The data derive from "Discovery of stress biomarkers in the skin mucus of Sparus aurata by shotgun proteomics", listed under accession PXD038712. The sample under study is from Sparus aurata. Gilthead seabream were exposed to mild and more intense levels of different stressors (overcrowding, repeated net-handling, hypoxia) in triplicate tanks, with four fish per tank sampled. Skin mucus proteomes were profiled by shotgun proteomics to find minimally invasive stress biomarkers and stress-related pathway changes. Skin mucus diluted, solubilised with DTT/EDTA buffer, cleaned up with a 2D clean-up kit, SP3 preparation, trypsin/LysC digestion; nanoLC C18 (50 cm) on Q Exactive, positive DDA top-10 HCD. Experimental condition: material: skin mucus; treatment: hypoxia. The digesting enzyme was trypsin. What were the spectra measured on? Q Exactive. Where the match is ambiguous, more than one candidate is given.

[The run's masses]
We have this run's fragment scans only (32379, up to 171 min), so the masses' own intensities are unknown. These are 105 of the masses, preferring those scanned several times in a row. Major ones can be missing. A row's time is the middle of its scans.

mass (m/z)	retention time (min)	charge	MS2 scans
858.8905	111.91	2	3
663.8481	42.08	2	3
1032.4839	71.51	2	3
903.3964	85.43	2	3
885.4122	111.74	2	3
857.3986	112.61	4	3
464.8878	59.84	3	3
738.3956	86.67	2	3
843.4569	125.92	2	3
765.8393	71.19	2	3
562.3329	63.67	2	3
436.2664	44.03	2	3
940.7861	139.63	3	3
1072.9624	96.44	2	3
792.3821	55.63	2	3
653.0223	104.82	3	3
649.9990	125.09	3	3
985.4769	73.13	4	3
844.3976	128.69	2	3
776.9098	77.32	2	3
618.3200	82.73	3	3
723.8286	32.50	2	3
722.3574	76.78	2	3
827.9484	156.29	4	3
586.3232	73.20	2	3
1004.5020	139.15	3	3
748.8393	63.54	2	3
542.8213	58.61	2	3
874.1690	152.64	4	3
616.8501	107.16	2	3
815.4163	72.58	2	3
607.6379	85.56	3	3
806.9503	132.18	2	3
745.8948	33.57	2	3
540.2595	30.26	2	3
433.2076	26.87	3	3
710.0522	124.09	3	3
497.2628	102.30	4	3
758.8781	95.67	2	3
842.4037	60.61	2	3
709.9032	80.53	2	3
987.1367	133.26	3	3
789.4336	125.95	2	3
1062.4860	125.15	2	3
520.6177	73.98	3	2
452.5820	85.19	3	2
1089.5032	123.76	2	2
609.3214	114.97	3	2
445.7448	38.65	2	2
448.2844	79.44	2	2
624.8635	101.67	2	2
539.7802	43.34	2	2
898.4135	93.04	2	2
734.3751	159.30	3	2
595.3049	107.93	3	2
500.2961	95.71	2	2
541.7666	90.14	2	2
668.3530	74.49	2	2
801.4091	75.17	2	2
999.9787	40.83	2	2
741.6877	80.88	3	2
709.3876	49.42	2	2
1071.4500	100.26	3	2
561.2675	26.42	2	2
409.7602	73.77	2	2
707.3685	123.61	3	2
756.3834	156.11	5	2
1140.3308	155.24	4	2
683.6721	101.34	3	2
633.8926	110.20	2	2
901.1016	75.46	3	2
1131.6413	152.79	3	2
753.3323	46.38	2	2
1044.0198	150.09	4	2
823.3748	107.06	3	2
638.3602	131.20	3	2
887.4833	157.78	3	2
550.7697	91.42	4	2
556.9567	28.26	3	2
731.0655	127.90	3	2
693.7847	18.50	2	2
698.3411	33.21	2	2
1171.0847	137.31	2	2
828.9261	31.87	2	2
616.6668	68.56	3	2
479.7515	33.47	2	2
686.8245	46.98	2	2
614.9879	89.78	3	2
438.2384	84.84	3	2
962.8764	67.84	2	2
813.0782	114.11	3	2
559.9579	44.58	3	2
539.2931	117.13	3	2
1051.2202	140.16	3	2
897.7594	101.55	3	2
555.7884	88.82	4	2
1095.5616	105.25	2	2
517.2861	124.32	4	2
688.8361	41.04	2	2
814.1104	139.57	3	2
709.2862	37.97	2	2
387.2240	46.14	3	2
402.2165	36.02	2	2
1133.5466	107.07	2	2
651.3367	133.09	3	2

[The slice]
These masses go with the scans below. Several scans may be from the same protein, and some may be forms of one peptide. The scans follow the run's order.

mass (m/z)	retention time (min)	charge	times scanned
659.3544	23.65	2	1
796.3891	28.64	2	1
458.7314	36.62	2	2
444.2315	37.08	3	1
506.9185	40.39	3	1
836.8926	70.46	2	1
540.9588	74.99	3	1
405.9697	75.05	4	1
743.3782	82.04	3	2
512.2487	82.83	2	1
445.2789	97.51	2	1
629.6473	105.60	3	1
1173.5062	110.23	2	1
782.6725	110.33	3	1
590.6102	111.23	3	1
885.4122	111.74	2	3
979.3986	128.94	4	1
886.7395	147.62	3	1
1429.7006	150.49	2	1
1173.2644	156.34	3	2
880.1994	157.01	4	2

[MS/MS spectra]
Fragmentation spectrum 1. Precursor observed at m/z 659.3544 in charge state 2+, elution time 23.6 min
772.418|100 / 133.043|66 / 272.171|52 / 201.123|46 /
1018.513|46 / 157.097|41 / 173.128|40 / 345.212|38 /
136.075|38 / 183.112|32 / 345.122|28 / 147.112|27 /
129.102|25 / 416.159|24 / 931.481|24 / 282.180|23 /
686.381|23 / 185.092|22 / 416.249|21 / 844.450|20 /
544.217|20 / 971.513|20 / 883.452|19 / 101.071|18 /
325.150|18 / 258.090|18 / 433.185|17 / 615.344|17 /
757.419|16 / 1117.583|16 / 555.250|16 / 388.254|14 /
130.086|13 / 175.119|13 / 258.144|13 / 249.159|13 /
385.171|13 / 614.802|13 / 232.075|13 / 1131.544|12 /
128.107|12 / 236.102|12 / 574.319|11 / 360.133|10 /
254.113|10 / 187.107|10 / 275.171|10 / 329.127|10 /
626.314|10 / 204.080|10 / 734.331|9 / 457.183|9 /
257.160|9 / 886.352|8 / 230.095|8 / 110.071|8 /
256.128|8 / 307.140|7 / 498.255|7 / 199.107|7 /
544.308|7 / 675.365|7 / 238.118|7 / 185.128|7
Call: VTVSSSAAAQAPTK, probability 99%
From: Transcription initiation factor TFIID subunit 5 (TAF5, A0A671UDV0)
Peak labels: 101.071 immonium Q, 129.102 y1-H2O+, 130.086 y1-NH3+, 147.112 y1+, 173.128 a2+, 183.112 b2-H2O+, 201.123 b2+, 282.180 b3-H2O+, 345.212 y3+, 416.249 y4+, 544.308 y5+, 615.344 y6+, 686.381 y7+, 757.419 y8+, 844.450 y9+, 931.481 y10+, 1018.513 y11+, 1117.583 y12+
Probable co-eluting peptide: SPC(cam)AQPTGELQK, 2+, precursor 658.32. Ions: 185.092 b2+, 275.171 y2+, 345.122 b3+, 388.254 y3+, 416.159 b4+, 544.217 b5+, 574.319 y5+, 675.365 y6+, 772.418 y7+, 971.513 y9+, 1131.544 y10+

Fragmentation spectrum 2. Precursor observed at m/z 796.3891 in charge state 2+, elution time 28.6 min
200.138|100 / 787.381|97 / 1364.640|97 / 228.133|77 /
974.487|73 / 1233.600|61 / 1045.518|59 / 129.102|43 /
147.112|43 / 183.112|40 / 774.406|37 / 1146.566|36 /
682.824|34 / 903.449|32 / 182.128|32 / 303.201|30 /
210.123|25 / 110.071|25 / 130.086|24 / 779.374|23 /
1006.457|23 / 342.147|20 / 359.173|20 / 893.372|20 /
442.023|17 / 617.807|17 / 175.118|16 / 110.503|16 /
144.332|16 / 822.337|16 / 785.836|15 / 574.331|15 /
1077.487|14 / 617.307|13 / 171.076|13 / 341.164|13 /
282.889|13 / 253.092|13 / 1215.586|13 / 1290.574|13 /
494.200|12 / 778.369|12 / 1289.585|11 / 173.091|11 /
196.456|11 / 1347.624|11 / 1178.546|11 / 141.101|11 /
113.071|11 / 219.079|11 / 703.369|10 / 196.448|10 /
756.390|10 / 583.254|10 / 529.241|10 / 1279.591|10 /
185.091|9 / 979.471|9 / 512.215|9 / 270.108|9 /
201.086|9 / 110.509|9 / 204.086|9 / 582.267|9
Call: QVMSTAAEAERDGVK, probability 99%
From: E2 ubiquitin-conjugating enzyme (ube2r2, A0A671U219)
Peak labels: 129.102 y1-H2O+, 130.086 y1-NH3+, 147.112 y1+, 173.091 int. TA, 200.138 a2+, 201.086 int. AE, 210.123 b2-H2O+, 219.079 int. MS, 228.133 b2+, 303.201 y3+, 341.164 b3-H2O+, 342.147 b3-NH3+, 359.173 b3+, 529.241 b5-H2O+, 574.331 y5+, 617.307 y12++, 617.807 y12++ M+1, 682.824 y13++, 703.369 y6+, 756.390 y7-H2O+, 774.406 y7+, 787.381 prec-H2O++, 903.449 y8+, 974.487 y9+, 1045.518 y10+, 1146.566 y11+, 1215.586 y12-H2O+, 1233.600 y12+, 1347.624 y13-NH3+, 1364.640 y13+

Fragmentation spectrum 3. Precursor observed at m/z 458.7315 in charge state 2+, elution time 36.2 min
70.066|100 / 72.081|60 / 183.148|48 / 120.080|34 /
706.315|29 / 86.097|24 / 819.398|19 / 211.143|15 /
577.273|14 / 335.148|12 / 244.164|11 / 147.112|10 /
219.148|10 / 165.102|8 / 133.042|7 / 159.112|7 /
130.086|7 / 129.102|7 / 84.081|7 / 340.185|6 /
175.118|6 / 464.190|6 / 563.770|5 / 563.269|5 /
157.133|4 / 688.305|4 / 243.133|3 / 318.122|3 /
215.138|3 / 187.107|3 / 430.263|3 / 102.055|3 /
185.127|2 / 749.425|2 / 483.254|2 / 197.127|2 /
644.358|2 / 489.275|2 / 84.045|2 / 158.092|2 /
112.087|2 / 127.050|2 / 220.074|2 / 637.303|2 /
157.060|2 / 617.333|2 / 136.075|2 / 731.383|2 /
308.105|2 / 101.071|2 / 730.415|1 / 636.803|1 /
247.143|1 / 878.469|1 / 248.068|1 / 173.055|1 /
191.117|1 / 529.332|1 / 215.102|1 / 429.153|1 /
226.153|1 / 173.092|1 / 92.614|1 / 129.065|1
Call: PLEIEC(cam)R, probability 99%
From: VWFD domain-containing protein (A0A671WTC0)
Peak labels: 70.066 immonium P, 84.045 immonium E-H2O, 86.097 immonium L/I, 102.055 immonium E, 112.087 immonium R-NH3, 133.042 immonium C(cam), 158.092 y1-NH3+, 175.118 y1+, 183.148 a2+, 211.143 b2+, 215.138 int. LE-CO, 243.133 int. LE, 318.122 y2-NH3+, 335.148 y2+, 340.185 b3+, 464.190 y3+, 577.273 y4+, 688.305 y5-H2O+, 706.315 y5+, 819.398 y6+

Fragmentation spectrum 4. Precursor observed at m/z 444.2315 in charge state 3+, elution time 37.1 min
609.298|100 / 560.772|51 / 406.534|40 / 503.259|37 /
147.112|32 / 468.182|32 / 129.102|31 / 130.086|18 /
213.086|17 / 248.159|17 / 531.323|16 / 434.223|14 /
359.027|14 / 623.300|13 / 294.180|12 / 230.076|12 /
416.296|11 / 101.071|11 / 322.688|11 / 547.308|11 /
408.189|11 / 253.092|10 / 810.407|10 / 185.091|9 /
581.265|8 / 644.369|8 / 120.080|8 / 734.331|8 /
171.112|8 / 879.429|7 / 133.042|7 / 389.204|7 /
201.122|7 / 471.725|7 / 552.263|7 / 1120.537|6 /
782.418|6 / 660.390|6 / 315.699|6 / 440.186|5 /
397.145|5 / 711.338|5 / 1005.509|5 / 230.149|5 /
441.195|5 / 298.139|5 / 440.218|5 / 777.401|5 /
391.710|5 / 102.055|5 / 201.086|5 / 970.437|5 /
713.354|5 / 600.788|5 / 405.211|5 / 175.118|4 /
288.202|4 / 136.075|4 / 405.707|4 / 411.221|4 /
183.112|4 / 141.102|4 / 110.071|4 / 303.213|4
Call: IPDLDRNVC(cam)TK, probability 99%
From: VWFD domain-containing protein (A0A671WTC0)
Peak labels: 129.102 y1-H2O+, 130.086 y1-NH3+, 133.042 immonium C(cam), 147.112 y1+, 185.091 int. PD-CO, 213.086 int. PD, 230.149 y2-H2O+, 248.159 y2+, 389.204 y6++, 406.534 y10+++, 408.189 y3+, 441.195 int. PDLD, 503.259 y8++, 552.263 y9-NH3++, 560.772 y9++, 600.788 y10-NH3++, 609.298 y10++, 711.338 int. PDLDRN, 777.401 y6+, 1005.509 y8+, 1120.537 y9+

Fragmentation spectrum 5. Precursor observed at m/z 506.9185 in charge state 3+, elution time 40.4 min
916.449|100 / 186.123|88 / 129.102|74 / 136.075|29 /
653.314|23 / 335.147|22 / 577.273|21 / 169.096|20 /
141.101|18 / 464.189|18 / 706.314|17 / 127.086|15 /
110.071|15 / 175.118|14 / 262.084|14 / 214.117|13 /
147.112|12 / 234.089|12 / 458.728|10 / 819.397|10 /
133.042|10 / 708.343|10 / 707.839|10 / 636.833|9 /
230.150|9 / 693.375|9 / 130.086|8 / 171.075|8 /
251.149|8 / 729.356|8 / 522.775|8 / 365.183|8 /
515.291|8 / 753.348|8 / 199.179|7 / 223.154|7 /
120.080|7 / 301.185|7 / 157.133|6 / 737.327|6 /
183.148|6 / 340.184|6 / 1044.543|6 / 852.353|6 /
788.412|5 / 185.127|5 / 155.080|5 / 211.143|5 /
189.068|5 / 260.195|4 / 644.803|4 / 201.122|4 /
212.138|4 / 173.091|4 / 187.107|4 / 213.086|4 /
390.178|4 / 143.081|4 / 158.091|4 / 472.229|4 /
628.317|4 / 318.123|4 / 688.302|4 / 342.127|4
Compared with scan 3, this peptide measures about 602.29 Da heavier. Shared peaks include that scan's y1+, y2+, y3+, y4+, y5+ and y6+.
Call: NVC(cam)TKPLEIEC(cam)R, probability 99%
From: VWFD domain-containing protein (A0A671WTC0)
Peak labels: 133.042 immonium C(cam), 158.091 y1-NH3+, 175.118 y1+, 183.148 int. PL-CO, 186.123 a2+, 211.143 int. PL, 212.138 int. TK-H2O, 214.117 b2+, 230.150 int. TK, 234.089 int. C(cam)T-CO, 262.084 int. C(cam)T, 318.123 y2-NH3+, 335.147 y2+, 340.184 int. PLE, 390.178 int. C(cam)TK, 458.728 y7++, 464.189 y3+, 522.775 y8++, 577.273 y4+, 644.803 y10-NH3++, 653.314 y10++, 688.302 y5-H2O+, 706.314 y5+, 819.397 y6+, 916.449 y7+, 1044.543 y8+

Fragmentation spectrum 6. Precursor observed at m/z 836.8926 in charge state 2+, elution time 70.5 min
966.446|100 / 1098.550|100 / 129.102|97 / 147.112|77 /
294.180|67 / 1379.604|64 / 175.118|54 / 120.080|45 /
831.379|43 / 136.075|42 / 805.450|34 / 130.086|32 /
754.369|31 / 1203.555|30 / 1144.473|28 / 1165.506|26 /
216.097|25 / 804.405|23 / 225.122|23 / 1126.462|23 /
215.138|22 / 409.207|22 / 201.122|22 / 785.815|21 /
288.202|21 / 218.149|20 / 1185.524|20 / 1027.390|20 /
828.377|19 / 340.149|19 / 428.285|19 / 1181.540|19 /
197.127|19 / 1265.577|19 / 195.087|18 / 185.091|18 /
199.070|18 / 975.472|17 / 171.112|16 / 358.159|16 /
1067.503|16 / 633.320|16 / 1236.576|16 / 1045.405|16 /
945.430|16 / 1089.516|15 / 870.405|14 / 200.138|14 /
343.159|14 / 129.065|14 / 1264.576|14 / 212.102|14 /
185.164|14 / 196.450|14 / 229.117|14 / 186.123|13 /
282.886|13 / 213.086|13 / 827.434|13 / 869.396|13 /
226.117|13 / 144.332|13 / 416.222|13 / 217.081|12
Call: SERTELDNYGVDFK, probability 99%
From: Si:dkey-17e16.9 (LOC115573718, A0A671WXM6)
Peak labels: 120.080 immonium F, 129.102 y1-H2O+, 130.086 y1-NH3+, 136.075 immonium Y, 147.112 y1+, 199.070 b2-H2O+, 217.081 b2+, 294.180 y2+, 340.149 int. ELD-H2O, 343.159 int. LDN, 358.159 int. ELD, 409.207 y3+, 828.377 prec-NH3++, 831.379 b7+, 945.430 b8+, 1165.506 b10+, 1181.540 y10-H2O+, 1236.576 a11+, 1264.576 b11+, 1265.577 b11+ M+1, 1379.604 b12+

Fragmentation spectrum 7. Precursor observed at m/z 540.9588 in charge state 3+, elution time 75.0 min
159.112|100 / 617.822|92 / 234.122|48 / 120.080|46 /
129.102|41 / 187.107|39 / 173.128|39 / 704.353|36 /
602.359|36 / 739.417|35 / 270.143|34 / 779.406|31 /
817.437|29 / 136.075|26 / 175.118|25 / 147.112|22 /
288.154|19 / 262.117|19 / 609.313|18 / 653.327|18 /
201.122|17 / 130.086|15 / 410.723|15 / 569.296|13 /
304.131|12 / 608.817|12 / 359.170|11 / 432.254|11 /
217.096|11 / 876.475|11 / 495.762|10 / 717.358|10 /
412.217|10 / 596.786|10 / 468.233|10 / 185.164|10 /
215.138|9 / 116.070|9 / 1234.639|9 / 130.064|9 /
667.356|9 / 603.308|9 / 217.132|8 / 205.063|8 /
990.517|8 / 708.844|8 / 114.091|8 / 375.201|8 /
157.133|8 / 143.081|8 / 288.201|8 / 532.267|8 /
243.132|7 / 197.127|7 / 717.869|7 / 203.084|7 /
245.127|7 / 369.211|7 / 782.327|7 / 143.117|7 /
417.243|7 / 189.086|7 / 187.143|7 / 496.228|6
Call: SVTVPFNHHGISIGR, probability 99%
From: VWFD domain-containing protein (A0A671WTC0)
Peak labels: 120.080 immonium F, 159.112 a2+, 173.128 int. VT-CO, 175.118 y1+, 187.107 b2+, 197.127 int. VP, 201.122 int. VT, 217.132 int. PF-CO, 234.122 int. FN-CO, 245.127 int. PF, 262.117 int. FN, 270.143 b3-H2O+, 288.154 b3+, 359.170 int. PFN, 369.211 b4-H2O+, 432.254 y4+, 495.762 y9++, 496.228 int. PFNH, 569.296 y10++, 602.359 y6+, 608.817 y11-H2O++, 609.313 y11-NH3++, 617.822 y11++, 667.356 y12++, 739.417 y7+, 876.475 y8+, 990.517 y9+, 1234.639 y11+

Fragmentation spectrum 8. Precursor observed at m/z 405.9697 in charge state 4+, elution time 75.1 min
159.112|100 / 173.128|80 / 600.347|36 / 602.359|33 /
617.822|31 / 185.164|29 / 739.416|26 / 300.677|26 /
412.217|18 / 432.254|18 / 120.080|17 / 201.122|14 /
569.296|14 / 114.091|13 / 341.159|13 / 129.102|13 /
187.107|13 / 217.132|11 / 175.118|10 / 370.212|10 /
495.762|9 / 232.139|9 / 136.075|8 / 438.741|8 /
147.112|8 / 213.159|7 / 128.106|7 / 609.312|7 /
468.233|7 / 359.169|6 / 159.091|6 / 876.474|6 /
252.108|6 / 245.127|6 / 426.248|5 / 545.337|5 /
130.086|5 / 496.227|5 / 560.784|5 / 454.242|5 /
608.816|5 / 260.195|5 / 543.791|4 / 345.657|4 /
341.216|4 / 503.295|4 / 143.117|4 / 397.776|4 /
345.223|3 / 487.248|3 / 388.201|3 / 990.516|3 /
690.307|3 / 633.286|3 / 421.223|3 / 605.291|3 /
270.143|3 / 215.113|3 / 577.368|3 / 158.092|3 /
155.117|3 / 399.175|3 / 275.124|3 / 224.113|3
The same neutral mass as scan 7, in a different charge state and at about the same time. Shared peaks include scan 7's y4+, y6+, y7+, y8+, y9+, y9++, y10++ and y11++.
Call: SVTVPFNHHGISIGR, probability 99%
From: VWFD domain-containing protein (A0A671WTC0)
Peak labels: 120.080 immonium F, 158.092 y1-NH3+, 159.112 a2+, 173.128 int. VT-CO, 175.118 y1+, 187.107 b2+, 201.122 int. VT, 215.113 y2-NH3+, 217.132 int. PF-CO, 224.113 int. NH-CO, 232.139 y2+, 245.127 int. PF, 252.108 int. NH, 270.143 b3-H2O+, 275.124 int. HH, 345.223 y3+, 359.169 int. PFN, 370.212 y7++, 399.175 int. FNH, 412.217 y11+++, 432.254 y4+, 438.741 y8++, 487.248 y9-NH3++, 495.762 y9++, 496.227 int. PFNH, 545.337 y5+, 560.784 y10-NH3++, 569.296 y10++, 602.359 y6+, 608.816 y11-H2O++, 609.312 y11-NH3++, 617.822 y11++, 633.286 int. PFNHH, 690.307 int. PFNHHG, 739.416 y7+, 876.474 y8+, 990.516 y9+

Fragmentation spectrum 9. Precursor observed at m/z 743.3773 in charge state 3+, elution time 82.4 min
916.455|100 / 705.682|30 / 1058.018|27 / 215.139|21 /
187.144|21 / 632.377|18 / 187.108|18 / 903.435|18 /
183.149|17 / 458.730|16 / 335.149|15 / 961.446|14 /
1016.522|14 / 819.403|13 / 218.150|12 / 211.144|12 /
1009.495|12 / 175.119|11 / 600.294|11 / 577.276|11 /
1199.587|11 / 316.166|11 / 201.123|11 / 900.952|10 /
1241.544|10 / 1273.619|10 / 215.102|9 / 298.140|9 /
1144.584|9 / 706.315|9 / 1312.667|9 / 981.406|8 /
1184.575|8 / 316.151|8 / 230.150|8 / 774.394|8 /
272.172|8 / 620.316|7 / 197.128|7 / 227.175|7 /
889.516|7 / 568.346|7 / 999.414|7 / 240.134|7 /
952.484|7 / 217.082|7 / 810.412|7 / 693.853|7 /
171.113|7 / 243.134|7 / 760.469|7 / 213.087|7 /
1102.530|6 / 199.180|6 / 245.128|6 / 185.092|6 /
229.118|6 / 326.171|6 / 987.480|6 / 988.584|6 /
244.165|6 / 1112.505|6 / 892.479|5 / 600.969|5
Against scan 5, this peptide measures about 709.38 Da heavier. Recurring here: that scan's y1+, y2+, y4+, y5+, y6+, y7+ and y7++.
Call: IPDLDRNVC(cam)TKPLEIEC(cam)R, probability 99%
From: VWFD domain-containing protein (A0A671WTC0)
Peak labels: 175.119 y1+, 183.149 a2+, 211.144 b2+, 326.171 b3+, 335.149 y2+, 458.730 y7++, 577.276 y4+, 693.853 y11-H2O++, 705.682 y17+++, 706.315 y5+, 819.403 y6+, 916.455 y7+, 1009.495 y16++, 1058.018 y17++, 1184.575 b10+, 1312.667 b11+

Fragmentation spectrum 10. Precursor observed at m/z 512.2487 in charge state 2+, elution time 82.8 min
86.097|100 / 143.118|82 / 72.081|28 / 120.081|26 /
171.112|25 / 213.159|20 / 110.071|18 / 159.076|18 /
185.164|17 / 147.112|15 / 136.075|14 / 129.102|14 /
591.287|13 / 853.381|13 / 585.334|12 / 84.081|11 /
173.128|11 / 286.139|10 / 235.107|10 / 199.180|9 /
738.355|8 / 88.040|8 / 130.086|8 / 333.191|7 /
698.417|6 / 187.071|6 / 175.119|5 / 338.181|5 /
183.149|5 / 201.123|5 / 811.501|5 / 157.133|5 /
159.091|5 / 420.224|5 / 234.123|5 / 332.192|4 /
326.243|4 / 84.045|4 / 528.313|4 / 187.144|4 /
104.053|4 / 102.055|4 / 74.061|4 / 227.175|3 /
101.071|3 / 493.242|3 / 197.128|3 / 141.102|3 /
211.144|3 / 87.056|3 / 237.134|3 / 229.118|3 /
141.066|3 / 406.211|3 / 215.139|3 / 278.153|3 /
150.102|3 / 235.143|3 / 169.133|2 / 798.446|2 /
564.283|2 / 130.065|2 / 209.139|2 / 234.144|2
Call: GLDFGNSWK, probability 99%
From: VWFD domain-containing protein (A0A671WTC0)
Peak labels: 84.081 immonium K-NH3, 86.097 immonium L/I, 87.056 immonium N, 88.040 immonium D, 120.081 immonium F, 129.102 y1-H2O+, 130.086 y1-NH3+, 143.118 a2+, 147.112 y1+, 159.091 immonium W, 171.112 b2+, 201.123 int. LD-CO, 229.118 int. LD, 286.139 b3+, 333.191 y2+, 420.224 y3+, 591.287 y5+, 738.355 y6+, 853.381 y7+

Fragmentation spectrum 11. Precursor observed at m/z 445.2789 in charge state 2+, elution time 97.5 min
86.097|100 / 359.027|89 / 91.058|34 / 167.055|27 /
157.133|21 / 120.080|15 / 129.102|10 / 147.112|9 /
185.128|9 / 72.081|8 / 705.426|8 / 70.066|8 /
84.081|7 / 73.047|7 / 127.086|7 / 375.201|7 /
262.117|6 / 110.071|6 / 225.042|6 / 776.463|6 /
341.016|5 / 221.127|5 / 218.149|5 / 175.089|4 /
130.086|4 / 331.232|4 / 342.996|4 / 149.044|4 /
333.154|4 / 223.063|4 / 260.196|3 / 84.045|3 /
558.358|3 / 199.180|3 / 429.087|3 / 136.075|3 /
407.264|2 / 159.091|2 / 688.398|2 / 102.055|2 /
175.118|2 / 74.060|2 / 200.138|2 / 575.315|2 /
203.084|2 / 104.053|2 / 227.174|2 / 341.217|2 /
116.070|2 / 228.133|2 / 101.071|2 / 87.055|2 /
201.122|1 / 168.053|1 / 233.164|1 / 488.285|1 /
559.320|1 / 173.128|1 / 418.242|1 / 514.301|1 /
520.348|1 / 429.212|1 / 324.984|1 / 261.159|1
Call: LAFNLLAK, probability 90%
From: Epidermal growth factor receptor kinase substrate 8-like protein 2 (EPS8L2, A0A671W9C0)
Peak labels: 84.081 immonium K-NH3, 86.097 immonium L/I, 87.055 immonium N, 120.080 immonium F, 129.102 y1-H2O+, 130.086 y1-NH3+, 147.112 y1+, 157.133 a2+, 185.128 b2+, 200.138 y2-H2O+, 201.122 y2-NH3+, 218.149 y2+, 331.232 y3+, 333.154 int. AFN, 341.217 int. NLL, 375.201 int. FNL, 429.212 b4-NH3+, 488.285 int. FNLL, 558.358 y5+, 559.320 b5+, 688.398 y6-NH3+, 705.426 y6+, 776.463 y7+

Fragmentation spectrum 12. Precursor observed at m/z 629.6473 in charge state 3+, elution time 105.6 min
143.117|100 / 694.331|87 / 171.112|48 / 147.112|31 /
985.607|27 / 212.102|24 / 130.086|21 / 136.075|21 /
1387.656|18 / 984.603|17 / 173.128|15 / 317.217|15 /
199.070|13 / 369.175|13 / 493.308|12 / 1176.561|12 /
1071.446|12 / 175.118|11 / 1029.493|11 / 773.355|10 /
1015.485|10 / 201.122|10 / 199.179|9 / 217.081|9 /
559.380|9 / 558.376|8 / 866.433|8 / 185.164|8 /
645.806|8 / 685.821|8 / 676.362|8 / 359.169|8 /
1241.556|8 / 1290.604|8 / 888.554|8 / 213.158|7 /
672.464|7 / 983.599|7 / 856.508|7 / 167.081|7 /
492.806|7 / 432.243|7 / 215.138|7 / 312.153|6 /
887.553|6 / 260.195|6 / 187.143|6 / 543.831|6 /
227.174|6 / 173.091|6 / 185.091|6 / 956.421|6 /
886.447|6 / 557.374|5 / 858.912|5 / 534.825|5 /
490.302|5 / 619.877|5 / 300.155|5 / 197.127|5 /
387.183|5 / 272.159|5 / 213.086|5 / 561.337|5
Call: GLESIPNFYYRDDGLK, probability 99%
From: Si:dkey-17e16.9 (LOC115573718, A0A671WXM6)
Peak labels: 130.086 y1-NH3+, 136.075 immonium Y, 143.117 a2+, 147.112 y1+, 171.112 b2+, 173.128 int. SI-CO, 199.070 int. ES-H2O, 201.122 int. SI, 212.102 int. PN, 217.081 int. ES, 260.195 y2+, 272.159 a3+, 300.155 b3+, 317.217 y3+, 359.169 int. PNF, 369.175 b4-H2O+, 387.183 b4+, 432.243 y4+, 645.806 y10++, 685.821 y11-NH3++, 694.331 y11++, 858.912 y14++, 866.433 y7+, 1029.493 y8+, 1176.561 y9+, 1290.604 y10+, 1387.656 y11+

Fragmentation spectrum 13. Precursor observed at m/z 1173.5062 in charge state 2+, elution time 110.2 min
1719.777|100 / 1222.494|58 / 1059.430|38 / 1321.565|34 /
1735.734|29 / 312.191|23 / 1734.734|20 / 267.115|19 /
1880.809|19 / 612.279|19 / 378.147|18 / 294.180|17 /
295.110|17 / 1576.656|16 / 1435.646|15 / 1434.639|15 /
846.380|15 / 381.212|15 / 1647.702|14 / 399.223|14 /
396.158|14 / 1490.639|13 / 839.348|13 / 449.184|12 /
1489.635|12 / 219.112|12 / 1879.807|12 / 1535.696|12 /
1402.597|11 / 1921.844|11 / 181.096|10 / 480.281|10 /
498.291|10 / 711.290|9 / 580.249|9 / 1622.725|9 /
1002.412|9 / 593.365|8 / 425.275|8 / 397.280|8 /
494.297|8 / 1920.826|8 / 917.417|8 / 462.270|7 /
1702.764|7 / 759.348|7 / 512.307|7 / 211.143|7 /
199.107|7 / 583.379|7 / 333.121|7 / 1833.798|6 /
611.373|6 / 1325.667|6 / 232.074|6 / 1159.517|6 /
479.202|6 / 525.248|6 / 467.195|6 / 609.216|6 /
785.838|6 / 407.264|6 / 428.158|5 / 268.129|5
Call: YMTAC(cam)PSTLVYGYQMTSC(cam)GR, probability 99%
From: VWFD domain-containing protein (A0A671WTC0)
Peak labels: 232.074 int. AC(cam), 267.115 a2+, 295.110 b2+, 333.121 int. TAC(cam), 378.147 b3-H2O+, 396.158 b3+, 399.223 int. PSTL, 449.184 b4-H2O+, 467.195 b4+, 479.202 y4+, 498.291 int. PSTLV, 580.249 y5+, 609.216 b5-H2O+, 711.290 y6+, 759.348 y13-H2O++, 839.348 y7+, 1002.412 y8+, 1059.430 y9+, 1222.494 y10+, 1321.565 y11+, 1434.639 y12+, 1435.646 y12+ M+1, 1489.635 b13-H2O+, 1490.639 b13-H2O+ M+1, 1535.696 y13+, 1622.725 y14+, 1702.764 y15-NH3+, 1719.777 y15+, 1879.807 y16+, 1880.809 y16+ M+1
Probable co-eluting peptide: LPTLSVSASSGGENQASFSC(cam)FAK, 2+, precursor 1173.06. Ions: 211.143 b2+, 312.191 b3+, 425.275 b4+, 512.307 b5+, 525.248 y4+, 611.373 b6+, 612.279 y5+, 846.380 y7+, 917.417 y8+, 1159.517 y10+, 1402.597 y13+, 1576.656 y15+, 1647.702 y16+, 1734.734 y17+, 1833.798 y18+, 1920.826 y19+

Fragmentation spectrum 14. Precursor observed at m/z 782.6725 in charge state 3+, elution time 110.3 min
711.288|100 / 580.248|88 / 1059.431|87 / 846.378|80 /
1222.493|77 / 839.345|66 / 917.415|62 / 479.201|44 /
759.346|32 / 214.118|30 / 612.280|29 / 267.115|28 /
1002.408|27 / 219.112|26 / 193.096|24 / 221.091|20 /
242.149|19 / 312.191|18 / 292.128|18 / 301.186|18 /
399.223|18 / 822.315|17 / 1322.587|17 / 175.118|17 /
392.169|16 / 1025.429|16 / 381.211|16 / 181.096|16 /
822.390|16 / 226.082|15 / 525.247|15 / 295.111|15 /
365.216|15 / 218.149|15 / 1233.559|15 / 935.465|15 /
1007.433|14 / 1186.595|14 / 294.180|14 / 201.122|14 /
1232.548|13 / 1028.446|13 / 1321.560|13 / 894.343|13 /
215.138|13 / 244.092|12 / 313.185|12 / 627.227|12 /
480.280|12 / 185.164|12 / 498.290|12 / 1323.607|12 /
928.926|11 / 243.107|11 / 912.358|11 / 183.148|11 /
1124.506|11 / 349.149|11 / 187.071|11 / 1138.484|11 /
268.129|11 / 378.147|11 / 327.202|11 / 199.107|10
Same neutral mass as scan 13, in a different charge state and at about the same time. Shared peaks include scan 13's y4+, y5+, y6+, y7+, y8+, y9+, y10+ and y11+.
Call: YMTAC(cam)PSTLVYGYQMTSC(cam)GR, probability 99%
From: VWFD domain-containing protein (A0A671WTC0)
Peak labels: 175.118 y1+, 193.096 int. YG-CO, 215.138 int. TL, 221.091 int. YG, 267.115 a2+, 292.128 int. YQ, 295.111 b2+, 349.149 int. GYQ, 378.147 b3-H2O+, 392.169 y3+, 399.223 int. PSTL, 479.201 y4+, 498.290 int. PSTLV, 580.248 y5+, 627.227 b5+, 711.288 y6+, 759.346 y13-H2O++, 822.315 y7-NH3+, 839.345 y7+, 894.343 b8-H2O+, 912.358 b8+, 1002.408 y8+, 1007.433 b9-H2O+, 1059.431 y9+, 1124.506 b10+, 1222.493 y10+, 1321.560 y11+
Probable co-eluting peptide: LPTLSVSASSGGENQASFSC(cam)FAK, 3+, precursor 782.38. Ions: 218.149 y2+, 312.191 b3+, 365.216 y3+, 525.247 y4+, 612.280 y5+, 846.378 y7+, 917.415 y8+, 1186.595 b13+

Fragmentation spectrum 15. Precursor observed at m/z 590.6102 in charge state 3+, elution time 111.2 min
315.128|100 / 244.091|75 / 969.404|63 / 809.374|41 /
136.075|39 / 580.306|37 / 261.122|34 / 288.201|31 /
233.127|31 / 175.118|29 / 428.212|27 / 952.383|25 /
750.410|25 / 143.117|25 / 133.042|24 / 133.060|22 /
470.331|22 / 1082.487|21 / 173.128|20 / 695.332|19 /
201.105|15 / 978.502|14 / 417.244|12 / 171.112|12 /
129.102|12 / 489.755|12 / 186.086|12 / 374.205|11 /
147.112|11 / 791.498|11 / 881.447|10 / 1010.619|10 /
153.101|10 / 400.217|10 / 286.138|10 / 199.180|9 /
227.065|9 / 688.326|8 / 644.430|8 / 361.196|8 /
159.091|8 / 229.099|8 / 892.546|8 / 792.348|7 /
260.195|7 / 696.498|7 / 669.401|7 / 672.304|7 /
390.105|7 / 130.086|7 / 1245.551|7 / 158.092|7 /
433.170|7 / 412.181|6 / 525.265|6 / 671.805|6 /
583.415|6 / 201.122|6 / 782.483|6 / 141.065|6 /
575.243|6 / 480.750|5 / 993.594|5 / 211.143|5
Call: DQAIPYIC(cam)NDYEIR, probability 99%
From: VWFD domain-containing protein (A0A671WTC0)
Peak labels: 133.042 immonium C(cam), 136.075 immonium Y, 158.092 y1-NH3+, 175.118 y1+, 211.143 int. IP, 227.065 b2-NH3+, 233.127 int. PY-CO, 244.091 b2+, 261.122 int. PY, 288.201 y2+, 315.128 b3+, 374.205 int. IPY, 390.105 int. C(cam)ND, 400.217 y3-NH3+, 417.244 y3+, 428.212 b4+, 525.265 b5+, 580.306 y4+, 671.805 y10++, 672.304 y10++ M+1, 688.326 b6+, 695.332 y5+, 792.348 y6-NH3+, 809.374 y6+, 952.383 y7-NH3+, 969.404 y7+, 1082.487 y8+, 1245.551 y9+
Probable co-eluting peptide: AVDAQLLPLIK, 2+, precursor 590.87. Ions: 147.112 y1+, 171.112 b2+, 260.195 y2+, 286.138 b3+, 470.331 y4+, 583.415 y5+, 696.498 y6+, 1010.619 y9+

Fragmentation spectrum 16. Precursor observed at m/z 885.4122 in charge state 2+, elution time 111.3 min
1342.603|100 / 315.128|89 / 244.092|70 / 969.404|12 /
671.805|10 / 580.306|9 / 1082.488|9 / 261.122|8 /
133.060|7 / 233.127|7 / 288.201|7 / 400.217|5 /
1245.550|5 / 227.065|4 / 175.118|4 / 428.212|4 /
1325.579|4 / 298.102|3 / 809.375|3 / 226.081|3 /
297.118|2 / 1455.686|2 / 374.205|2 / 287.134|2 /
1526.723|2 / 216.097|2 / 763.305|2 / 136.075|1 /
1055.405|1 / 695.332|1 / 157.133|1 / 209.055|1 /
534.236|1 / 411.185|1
The same neutral mass as scan 15, at another charge and at about the same time. Recurring here: that scan's y2+, y4+, y5+, y6+, y7+, y8+, y9+ and y10++.
Call: DQAIPYIC(cam)NDYEIR, probability 99%
From: VWFD domain-containing protein (A0A671WTC0)
Peak labels: 136.075 immonium Y, 175.118 y1+, 216.097 a2+, 226.081 b2-H2O+, 227.065 b2-NH3+, 233.127 int. PY-CO, 244.092 b2+, 261.122 int. PY, 287.134 a3+, 288.201 y2+, 297.118 b3-H2O+, 298.102 b3-NH3+, 315.128 b3+, 374.205 int. IPY, 400.217 y3-NH3+, 411.185 b4-NH3+, 428.212 b4+, 534.236 int. PYIC(cam), 580.306 y4+, 671.805 y10++, 695.332 y5+, 763.305 int. PYIC(cam)ND, 809.375 y6+, 969.404 y7+, 1082.488 y8+, 1245.550 y9+, 1325.579 y10-NH3+, 1342.603 y10+, 1455.686 y11+, 1526.723 y12+

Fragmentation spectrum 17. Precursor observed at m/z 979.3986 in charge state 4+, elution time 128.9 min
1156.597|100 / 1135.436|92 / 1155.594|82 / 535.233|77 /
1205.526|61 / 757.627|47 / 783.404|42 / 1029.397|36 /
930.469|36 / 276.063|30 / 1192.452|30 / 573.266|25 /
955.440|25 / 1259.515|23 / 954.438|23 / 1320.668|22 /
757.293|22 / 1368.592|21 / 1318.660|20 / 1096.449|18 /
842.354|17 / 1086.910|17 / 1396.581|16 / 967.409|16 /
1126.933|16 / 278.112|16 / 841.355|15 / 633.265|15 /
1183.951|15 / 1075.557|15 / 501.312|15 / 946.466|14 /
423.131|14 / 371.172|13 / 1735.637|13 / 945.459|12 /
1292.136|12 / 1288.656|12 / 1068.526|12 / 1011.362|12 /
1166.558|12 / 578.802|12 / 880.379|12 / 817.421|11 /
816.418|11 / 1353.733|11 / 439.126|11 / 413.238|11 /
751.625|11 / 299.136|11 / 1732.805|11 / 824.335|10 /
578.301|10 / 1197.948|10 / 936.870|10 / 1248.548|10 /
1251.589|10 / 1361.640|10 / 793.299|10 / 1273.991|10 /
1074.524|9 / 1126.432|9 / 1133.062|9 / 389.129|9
Call: TPTIC(cam)PLFC(cam)DYYNPDGEC(cam)EWHYESC(cam)GKPC(cam)MK, probability 98%
From: VWFD domain-containing protein (A0A671WTC0)
Peak labels: 276.063 int. C(cam)D, 278.112 int. YN, 371.172 int. IC(cam)P, 389.129 int. PC(cam)M, 413.238 b4+, 423.131 int. FC(cam)D, 439.126 int. C(cam)DY, 535.233 y4+, 573.266 b5+, 633.265 int. PLFC(cam)D, 757.293 y18+++, 757.627 y18+++ M+1, 783.404 b7+, 880.379 y7+, 930.469 b8+, 967.409 y8+, 1029.397 y16++, 1086.910 y17++, 1096.449 y9+, 1126.432 y18-H2O++, 1126.933 y18-NH3++, 1135.436 y18++, 1183.951 y19-NH3++, 1192.452 y19++, 1205.526 b10+, 1259.515 y10+, 1273.991 y20++, 1368.592 b11+, 1396.581 y11+

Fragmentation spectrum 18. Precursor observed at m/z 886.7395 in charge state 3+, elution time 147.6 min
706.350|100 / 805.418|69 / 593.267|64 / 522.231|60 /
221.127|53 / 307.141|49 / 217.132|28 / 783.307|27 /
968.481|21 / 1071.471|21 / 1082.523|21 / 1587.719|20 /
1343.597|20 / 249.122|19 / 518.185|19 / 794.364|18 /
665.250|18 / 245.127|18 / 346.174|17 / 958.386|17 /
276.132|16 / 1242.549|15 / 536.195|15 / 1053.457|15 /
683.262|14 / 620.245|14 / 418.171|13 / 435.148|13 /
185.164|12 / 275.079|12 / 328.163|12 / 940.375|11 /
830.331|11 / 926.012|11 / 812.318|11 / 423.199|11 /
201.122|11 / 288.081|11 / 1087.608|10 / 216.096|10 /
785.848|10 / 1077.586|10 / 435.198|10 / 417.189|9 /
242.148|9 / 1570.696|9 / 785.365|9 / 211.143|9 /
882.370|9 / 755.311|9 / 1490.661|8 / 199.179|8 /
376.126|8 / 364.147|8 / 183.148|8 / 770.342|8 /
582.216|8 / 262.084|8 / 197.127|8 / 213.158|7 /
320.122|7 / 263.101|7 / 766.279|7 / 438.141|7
Call: TFDGDFFQLPFTC(cam)NYVLASQC(cam)K, probability 99%
From: VWFD domain-containing protein (A0A671WTC0)
Peak labels: 183.148 int. LP-CO, 185.164 int. VL-CO, 211.143 int. LP, 213.158 int. VL, 216.096 int. SQ, 217.132 int. PF-CO, 221.127 a2+, 242.148 int. QL, 245.127 int. PF, 249.122 b2+, 262.084 int. TC(cam), 263.101 int. FD, 275.079 int. C(cam)N, 276.132 int. FQ, 288.081 int. DGD, 307.141 y2+, 320.122 int. FDG, 328.163 int. PFT-H2O, 346.174 int. PFT, 364.147 b3+, 376.126 int. TC(cam)N, 417.189 y3-H2O+, 418.171 y3-NH3+, 423.199 int. FFQ, 435.148 int. FDGD, 435.198 y3+, 438.141 int. C(cam)NY, 518.185 b5-H2O+, 522.231 y4+, 536.195 b5+, 593.267 y5+, 620.245 int. PFTC(cam)N, 665.250 b6-H2O+, 683.262 b6+, 706.350 y6+, 783.307 int. PFTC(cam)NY, 785.365 y13-H2O++, 785.848 y13-NH3++, 794.364 y13++, 805.418 y7+, 812.318 b7-H2O+, 830.331 b7+, 940.375 b8-H2O+, 958.386 b8+, 968.481 y8+, 1053.457 b9-H2O+, 1071.471 b9+, 1082.523 y9+, 1242.549 y10+, 1343.597 y11+, 1490.661 y12+, 1570.696 y13-NH3+, 1587.719 y13+

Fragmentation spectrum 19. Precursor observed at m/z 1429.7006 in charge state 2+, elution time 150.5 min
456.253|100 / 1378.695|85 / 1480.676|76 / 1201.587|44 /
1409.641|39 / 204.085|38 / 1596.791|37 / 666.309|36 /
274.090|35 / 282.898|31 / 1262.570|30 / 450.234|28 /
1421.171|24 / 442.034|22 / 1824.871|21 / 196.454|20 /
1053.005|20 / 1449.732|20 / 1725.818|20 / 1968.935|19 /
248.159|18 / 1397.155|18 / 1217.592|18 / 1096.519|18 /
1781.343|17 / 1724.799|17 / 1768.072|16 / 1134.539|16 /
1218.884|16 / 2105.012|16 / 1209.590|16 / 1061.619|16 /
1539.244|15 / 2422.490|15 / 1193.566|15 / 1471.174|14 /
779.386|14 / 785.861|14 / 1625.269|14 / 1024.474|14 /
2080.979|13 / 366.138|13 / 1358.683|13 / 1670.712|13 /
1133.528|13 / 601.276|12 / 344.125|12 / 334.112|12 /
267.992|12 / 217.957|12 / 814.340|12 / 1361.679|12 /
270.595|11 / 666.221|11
Call: C(pyrocam)SILPLSHNQEFAPFVQQLSEAMTK, probability 70%
From: a variant or close relative of Glycine--tRNA ligase (GARS1, A0A671WEN4), if the peptide is right
Peak labels: 248.159 y2+, 344.125 b3+, 450.234 y4+, 666.309 y6+, 779.386 y7+, 1053.005 y18++, 1096.519 y19++, 1133.528 b10+, 1134.539 b10+ M+1, 1201.587 y21++, 1262.570 b11+, 1361.679 y12-NH3+, 1378.695 y12+, 1409.641 b12+, 1421.171 prec-NH3++, 1449.732 y13+, 1480.676 b13+, 1596.791 y14+, 1724.799 b15+, 2105.012 y18+

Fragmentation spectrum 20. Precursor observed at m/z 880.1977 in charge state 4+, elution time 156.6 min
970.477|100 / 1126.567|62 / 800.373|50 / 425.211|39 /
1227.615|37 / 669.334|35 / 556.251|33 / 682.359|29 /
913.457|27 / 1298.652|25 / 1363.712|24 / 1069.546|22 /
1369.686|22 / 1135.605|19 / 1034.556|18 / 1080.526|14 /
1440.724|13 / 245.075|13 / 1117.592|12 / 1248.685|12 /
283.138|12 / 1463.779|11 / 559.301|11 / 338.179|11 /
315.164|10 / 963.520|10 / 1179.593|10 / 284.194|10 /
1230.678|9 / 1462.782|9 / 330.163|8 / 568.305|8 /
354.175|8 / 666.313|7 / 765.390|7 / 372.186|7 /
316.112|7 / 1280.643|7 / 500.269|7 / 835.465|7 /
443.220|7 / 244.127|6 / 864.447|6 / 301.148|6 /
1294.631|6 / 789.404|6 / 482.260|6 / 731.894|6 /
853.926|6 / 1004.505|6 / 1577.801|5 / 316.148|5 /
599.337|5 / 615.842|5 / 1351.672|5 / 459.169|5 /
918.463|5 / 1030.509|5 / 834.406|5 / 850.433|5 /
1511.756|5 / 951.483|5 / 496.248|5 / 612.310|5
Call: LAVSEVVHQATLDVDEAGATAAAATGVGIMLMSYR, probability 99%
From: Thyroxine-binding globulin (LOC115581111, A0A671VW10)
Peak labels: 244.127 int. ATA, 245.075 int. DE, 283.138 int. QAT-H2O, 284.194 b3+, 301.148 int. QAT, 315.164 int. ATAA, 316.112 int. DEA, 316.148 int. VSE, 330.163 int. TLD, 338.179 y2+, 425.211 y3+, 459.169 int. DVDE, 482.260 b9++, 500.269 b5+, 556.251 y4+, 559.301 b11-H2O++, 568.305 b11++, 599.337 b6+, 615.842 b12-H2O++, 669.334 y5+, 682.359 b13++, 731.894 b14++, 789.404 b15++, 800.373 y6+, 835.465 b8+, 853.926 b16++, 913.457 y7+, 963.520 b9+, 970.477 y8+, 1030.509 b21-H2O++, 1034.556 b10+, 1069.546 y9+, 1117.592 b11-H2O+, 1126.567 y10+, 1135.605 b11+, 1227.615 y11+, 1230.678 b12-H2O+, 1248.685 b12+, 1280.643 y12-H2O+, 1294.631 b28-NH3++, 1298.652 y12+, 1351.672 y13-H2O+, 1363.712 b13+, 1369.686 y13+, 1440.724 y14+, 1462.782 b14+, 1463.779 b14+ M+1, 1511.756 y15+, 1577.801 b15+

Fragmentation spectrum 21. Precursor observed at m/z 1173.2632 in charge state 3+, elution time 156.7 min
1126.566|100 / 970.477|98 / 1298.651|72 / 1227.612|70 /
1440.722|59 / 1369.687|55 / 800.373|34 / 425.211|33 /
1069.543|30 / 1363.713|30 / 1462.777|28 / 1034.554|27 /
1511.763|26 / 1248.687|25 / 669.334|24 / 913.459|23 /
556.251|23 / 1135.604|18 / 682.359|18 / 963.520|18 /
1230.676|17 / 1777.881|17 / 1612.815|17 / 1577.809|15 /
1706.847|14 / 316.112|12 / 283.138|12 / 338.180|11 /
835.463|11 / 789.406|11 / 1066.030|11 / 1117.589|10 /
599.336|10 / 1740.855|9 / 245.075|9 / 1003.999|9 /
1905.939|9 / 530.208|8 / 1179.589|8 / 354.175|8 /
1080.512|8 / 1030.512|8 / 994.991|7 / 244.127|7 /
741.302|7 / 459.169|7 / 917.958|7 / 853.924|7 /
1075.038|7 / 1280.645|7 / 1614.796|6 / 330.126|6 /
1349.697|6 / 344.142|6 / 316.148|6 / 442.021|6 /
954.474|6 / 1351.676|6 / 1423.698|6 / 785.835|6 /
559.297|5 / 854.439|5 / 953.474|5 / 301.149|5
Same neutral mass as scan 20, in a different charge state and at about the same time. The peaks in common include that scan's y8+, y9+, y10+, y11+, y12+, y13+, y14+ and y15+.
Call: LAVSEVVHQATLDVDEAGATAAAATGVGIMLMSYR, probability 99%
From: Thyroxine-binding globulin (LOC115581111, A0A671VW10)
Peak labels: 244.127 int. ATA, 245.075 int. DE, 283.138 int. QAT-H2O, 301.149 int. QAT, 316.112 int. DEA, 316.148 int. VSE, 330.126 int. DVD, 338.180 y2+, 344.142 int. VDE, 425.211 y3+, 459.169 int. DVDE, 556.251 y4+, 559.297 b11-H2O++, 599.336 b6+, 669.334 y5+, 682.359 b13++, 789.406 b15++, 800.373 y6+, 835.463 b8+, 853.924 b16++, 913.459 y7+, 917.958 b18++, 953.474 b19++, 963.520 b9+, 970.477 y8+, 994.991 b20-H2O++, 1003.999 b20++, 1030.512 b21-H2O++, 1034.554 b10+, 1066.030 b22-H2O++, 1069.543 y9+, 1075.038 b22++, 1117.589 b11-H2O+, 1126.566 y10+, 1135.604 b11+, 1227.612 y11+, 1230.676 b12-H2O+, 1248.687 b12+, 1280.645 y12-H2O+, 1298.651 y12+, 1351.676 y13-H2O+, 1363.713 b13+, 1369.687 y13+, 1423.698 y14-NH3+, 1440.722 y14+, 1462.777 b14+, 1511.763 y15+, 1577.809 b15+, 1612.815 y16+, 1706.847 b16+, 1740.855 y18+, 1777.881 b17+, 1905.939 b19+

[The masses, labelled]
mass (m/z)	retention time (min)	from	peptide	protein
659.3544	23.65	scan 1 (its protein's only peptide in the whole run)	VTVSSSAAAQAPTK	TAF5 (rests on one peptide)
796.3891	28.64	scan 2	QVMSTAAEAERDGVK	ube2r2
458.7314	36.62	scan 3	PLEIEC(cam)R	VWFD domain-containing protein (A0A671WTC0)
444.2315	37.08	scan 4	IPDLDRNVC(cam)TK	VWFD domain-containing protein (A0A671WTC0)
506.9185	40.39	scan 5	NVC(cam)TKPLEIEC(cam)R	VWFD domain-containing protein (A0A671WTC0)
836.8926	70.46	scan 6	SERTELDNYGVDFK	Si:dkey-17e16.9 (A0A671WXM6)
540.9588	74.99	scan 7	SVTVPFNHHGISIGR	VWFD domain-containing protein (A0A671WTC0)
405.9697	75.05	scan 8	SVTVPFNHHGISIGR	VWFD domain-containing protein (A0A671WTC0)
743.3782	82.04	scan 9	IPDLDRNVC(cam)TKPLEIEC(cam)R	VWFD domain-containing protein (A0A671WTC0)
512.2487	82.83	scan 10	GLDFGNSWK	VWFD domain-containing protein (A0A671WTC0)
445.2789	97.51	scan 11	LAFNLLAK	EPS8L2
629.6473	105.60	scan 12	GLESIPNFYYRDDGLK	Si:dkey-17e16.9 (A0A671WXM6)
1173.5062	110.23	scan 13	YMTAC(cam)PSTLVYGYQMTSC(cam)GR	VWFD domain-containing protein (A0A671WTC0)
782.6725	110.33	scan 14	YMTAC(cam)PSTLVYGYQMTSC(cam)GR	VWFD domain-containing protein (A0A671WTC0)
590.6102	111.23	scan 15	DQAIPYIC(cam)NDYEIR	VWFD domain-containing protein (A0A671WTC0)
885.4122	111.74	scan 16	DQAIPYIC(cam)NDYEIR	VWFD domain-containing protein (A0A671WTC0)
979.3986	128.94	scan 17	TPTIC(cam)PLFC(cam)DYYNPDGEC(cam)EWHYESC(cam)GKPC(cam)MK	VWFD domain-containing protein (A0A671WTC0)
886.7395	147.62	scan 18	TFDGDFFQLPFTC(cam)NYVLASQC(cam)K	VWFD domain-containing protein (A0A671WTC0)
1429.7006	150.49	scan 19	C(pyrocam)SILPLSHNQEFAPFVQQLSEAMTK (uncertain)	a variant or close relative of GARS1, if the peptide is right
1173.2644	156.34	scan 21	LAVSEVVHQATLDVDEAGATAAAATGVGIMLMSYR	Thyroxine-binding globulin (A0A671VW10)
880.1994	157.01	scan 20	LAVSEVVHQATLDVDEAGATAAAATGVGIMLMSYR	Thyroxine-binding globulin (A0A671VW10)

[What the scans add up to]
- Scans 3, 4, 5, 7, 8, 9, 10, 13, 14, 15, 16, 17 and 18: 10 peptides of VWFD domain-containing protein (A0A671WTC0). These scans cover residues 14-35, 81-95, 622-641, 977-985, 1076-1106, 1257-1274 and 1303-1316 of its 1322 residues.
- Scans 6 and 12: 2 peptides of Si:dkey-17e16.9 (LOC115573718, A0A671WXM6). These scans cover residues 33-46 and 421-436 of its 633 residues.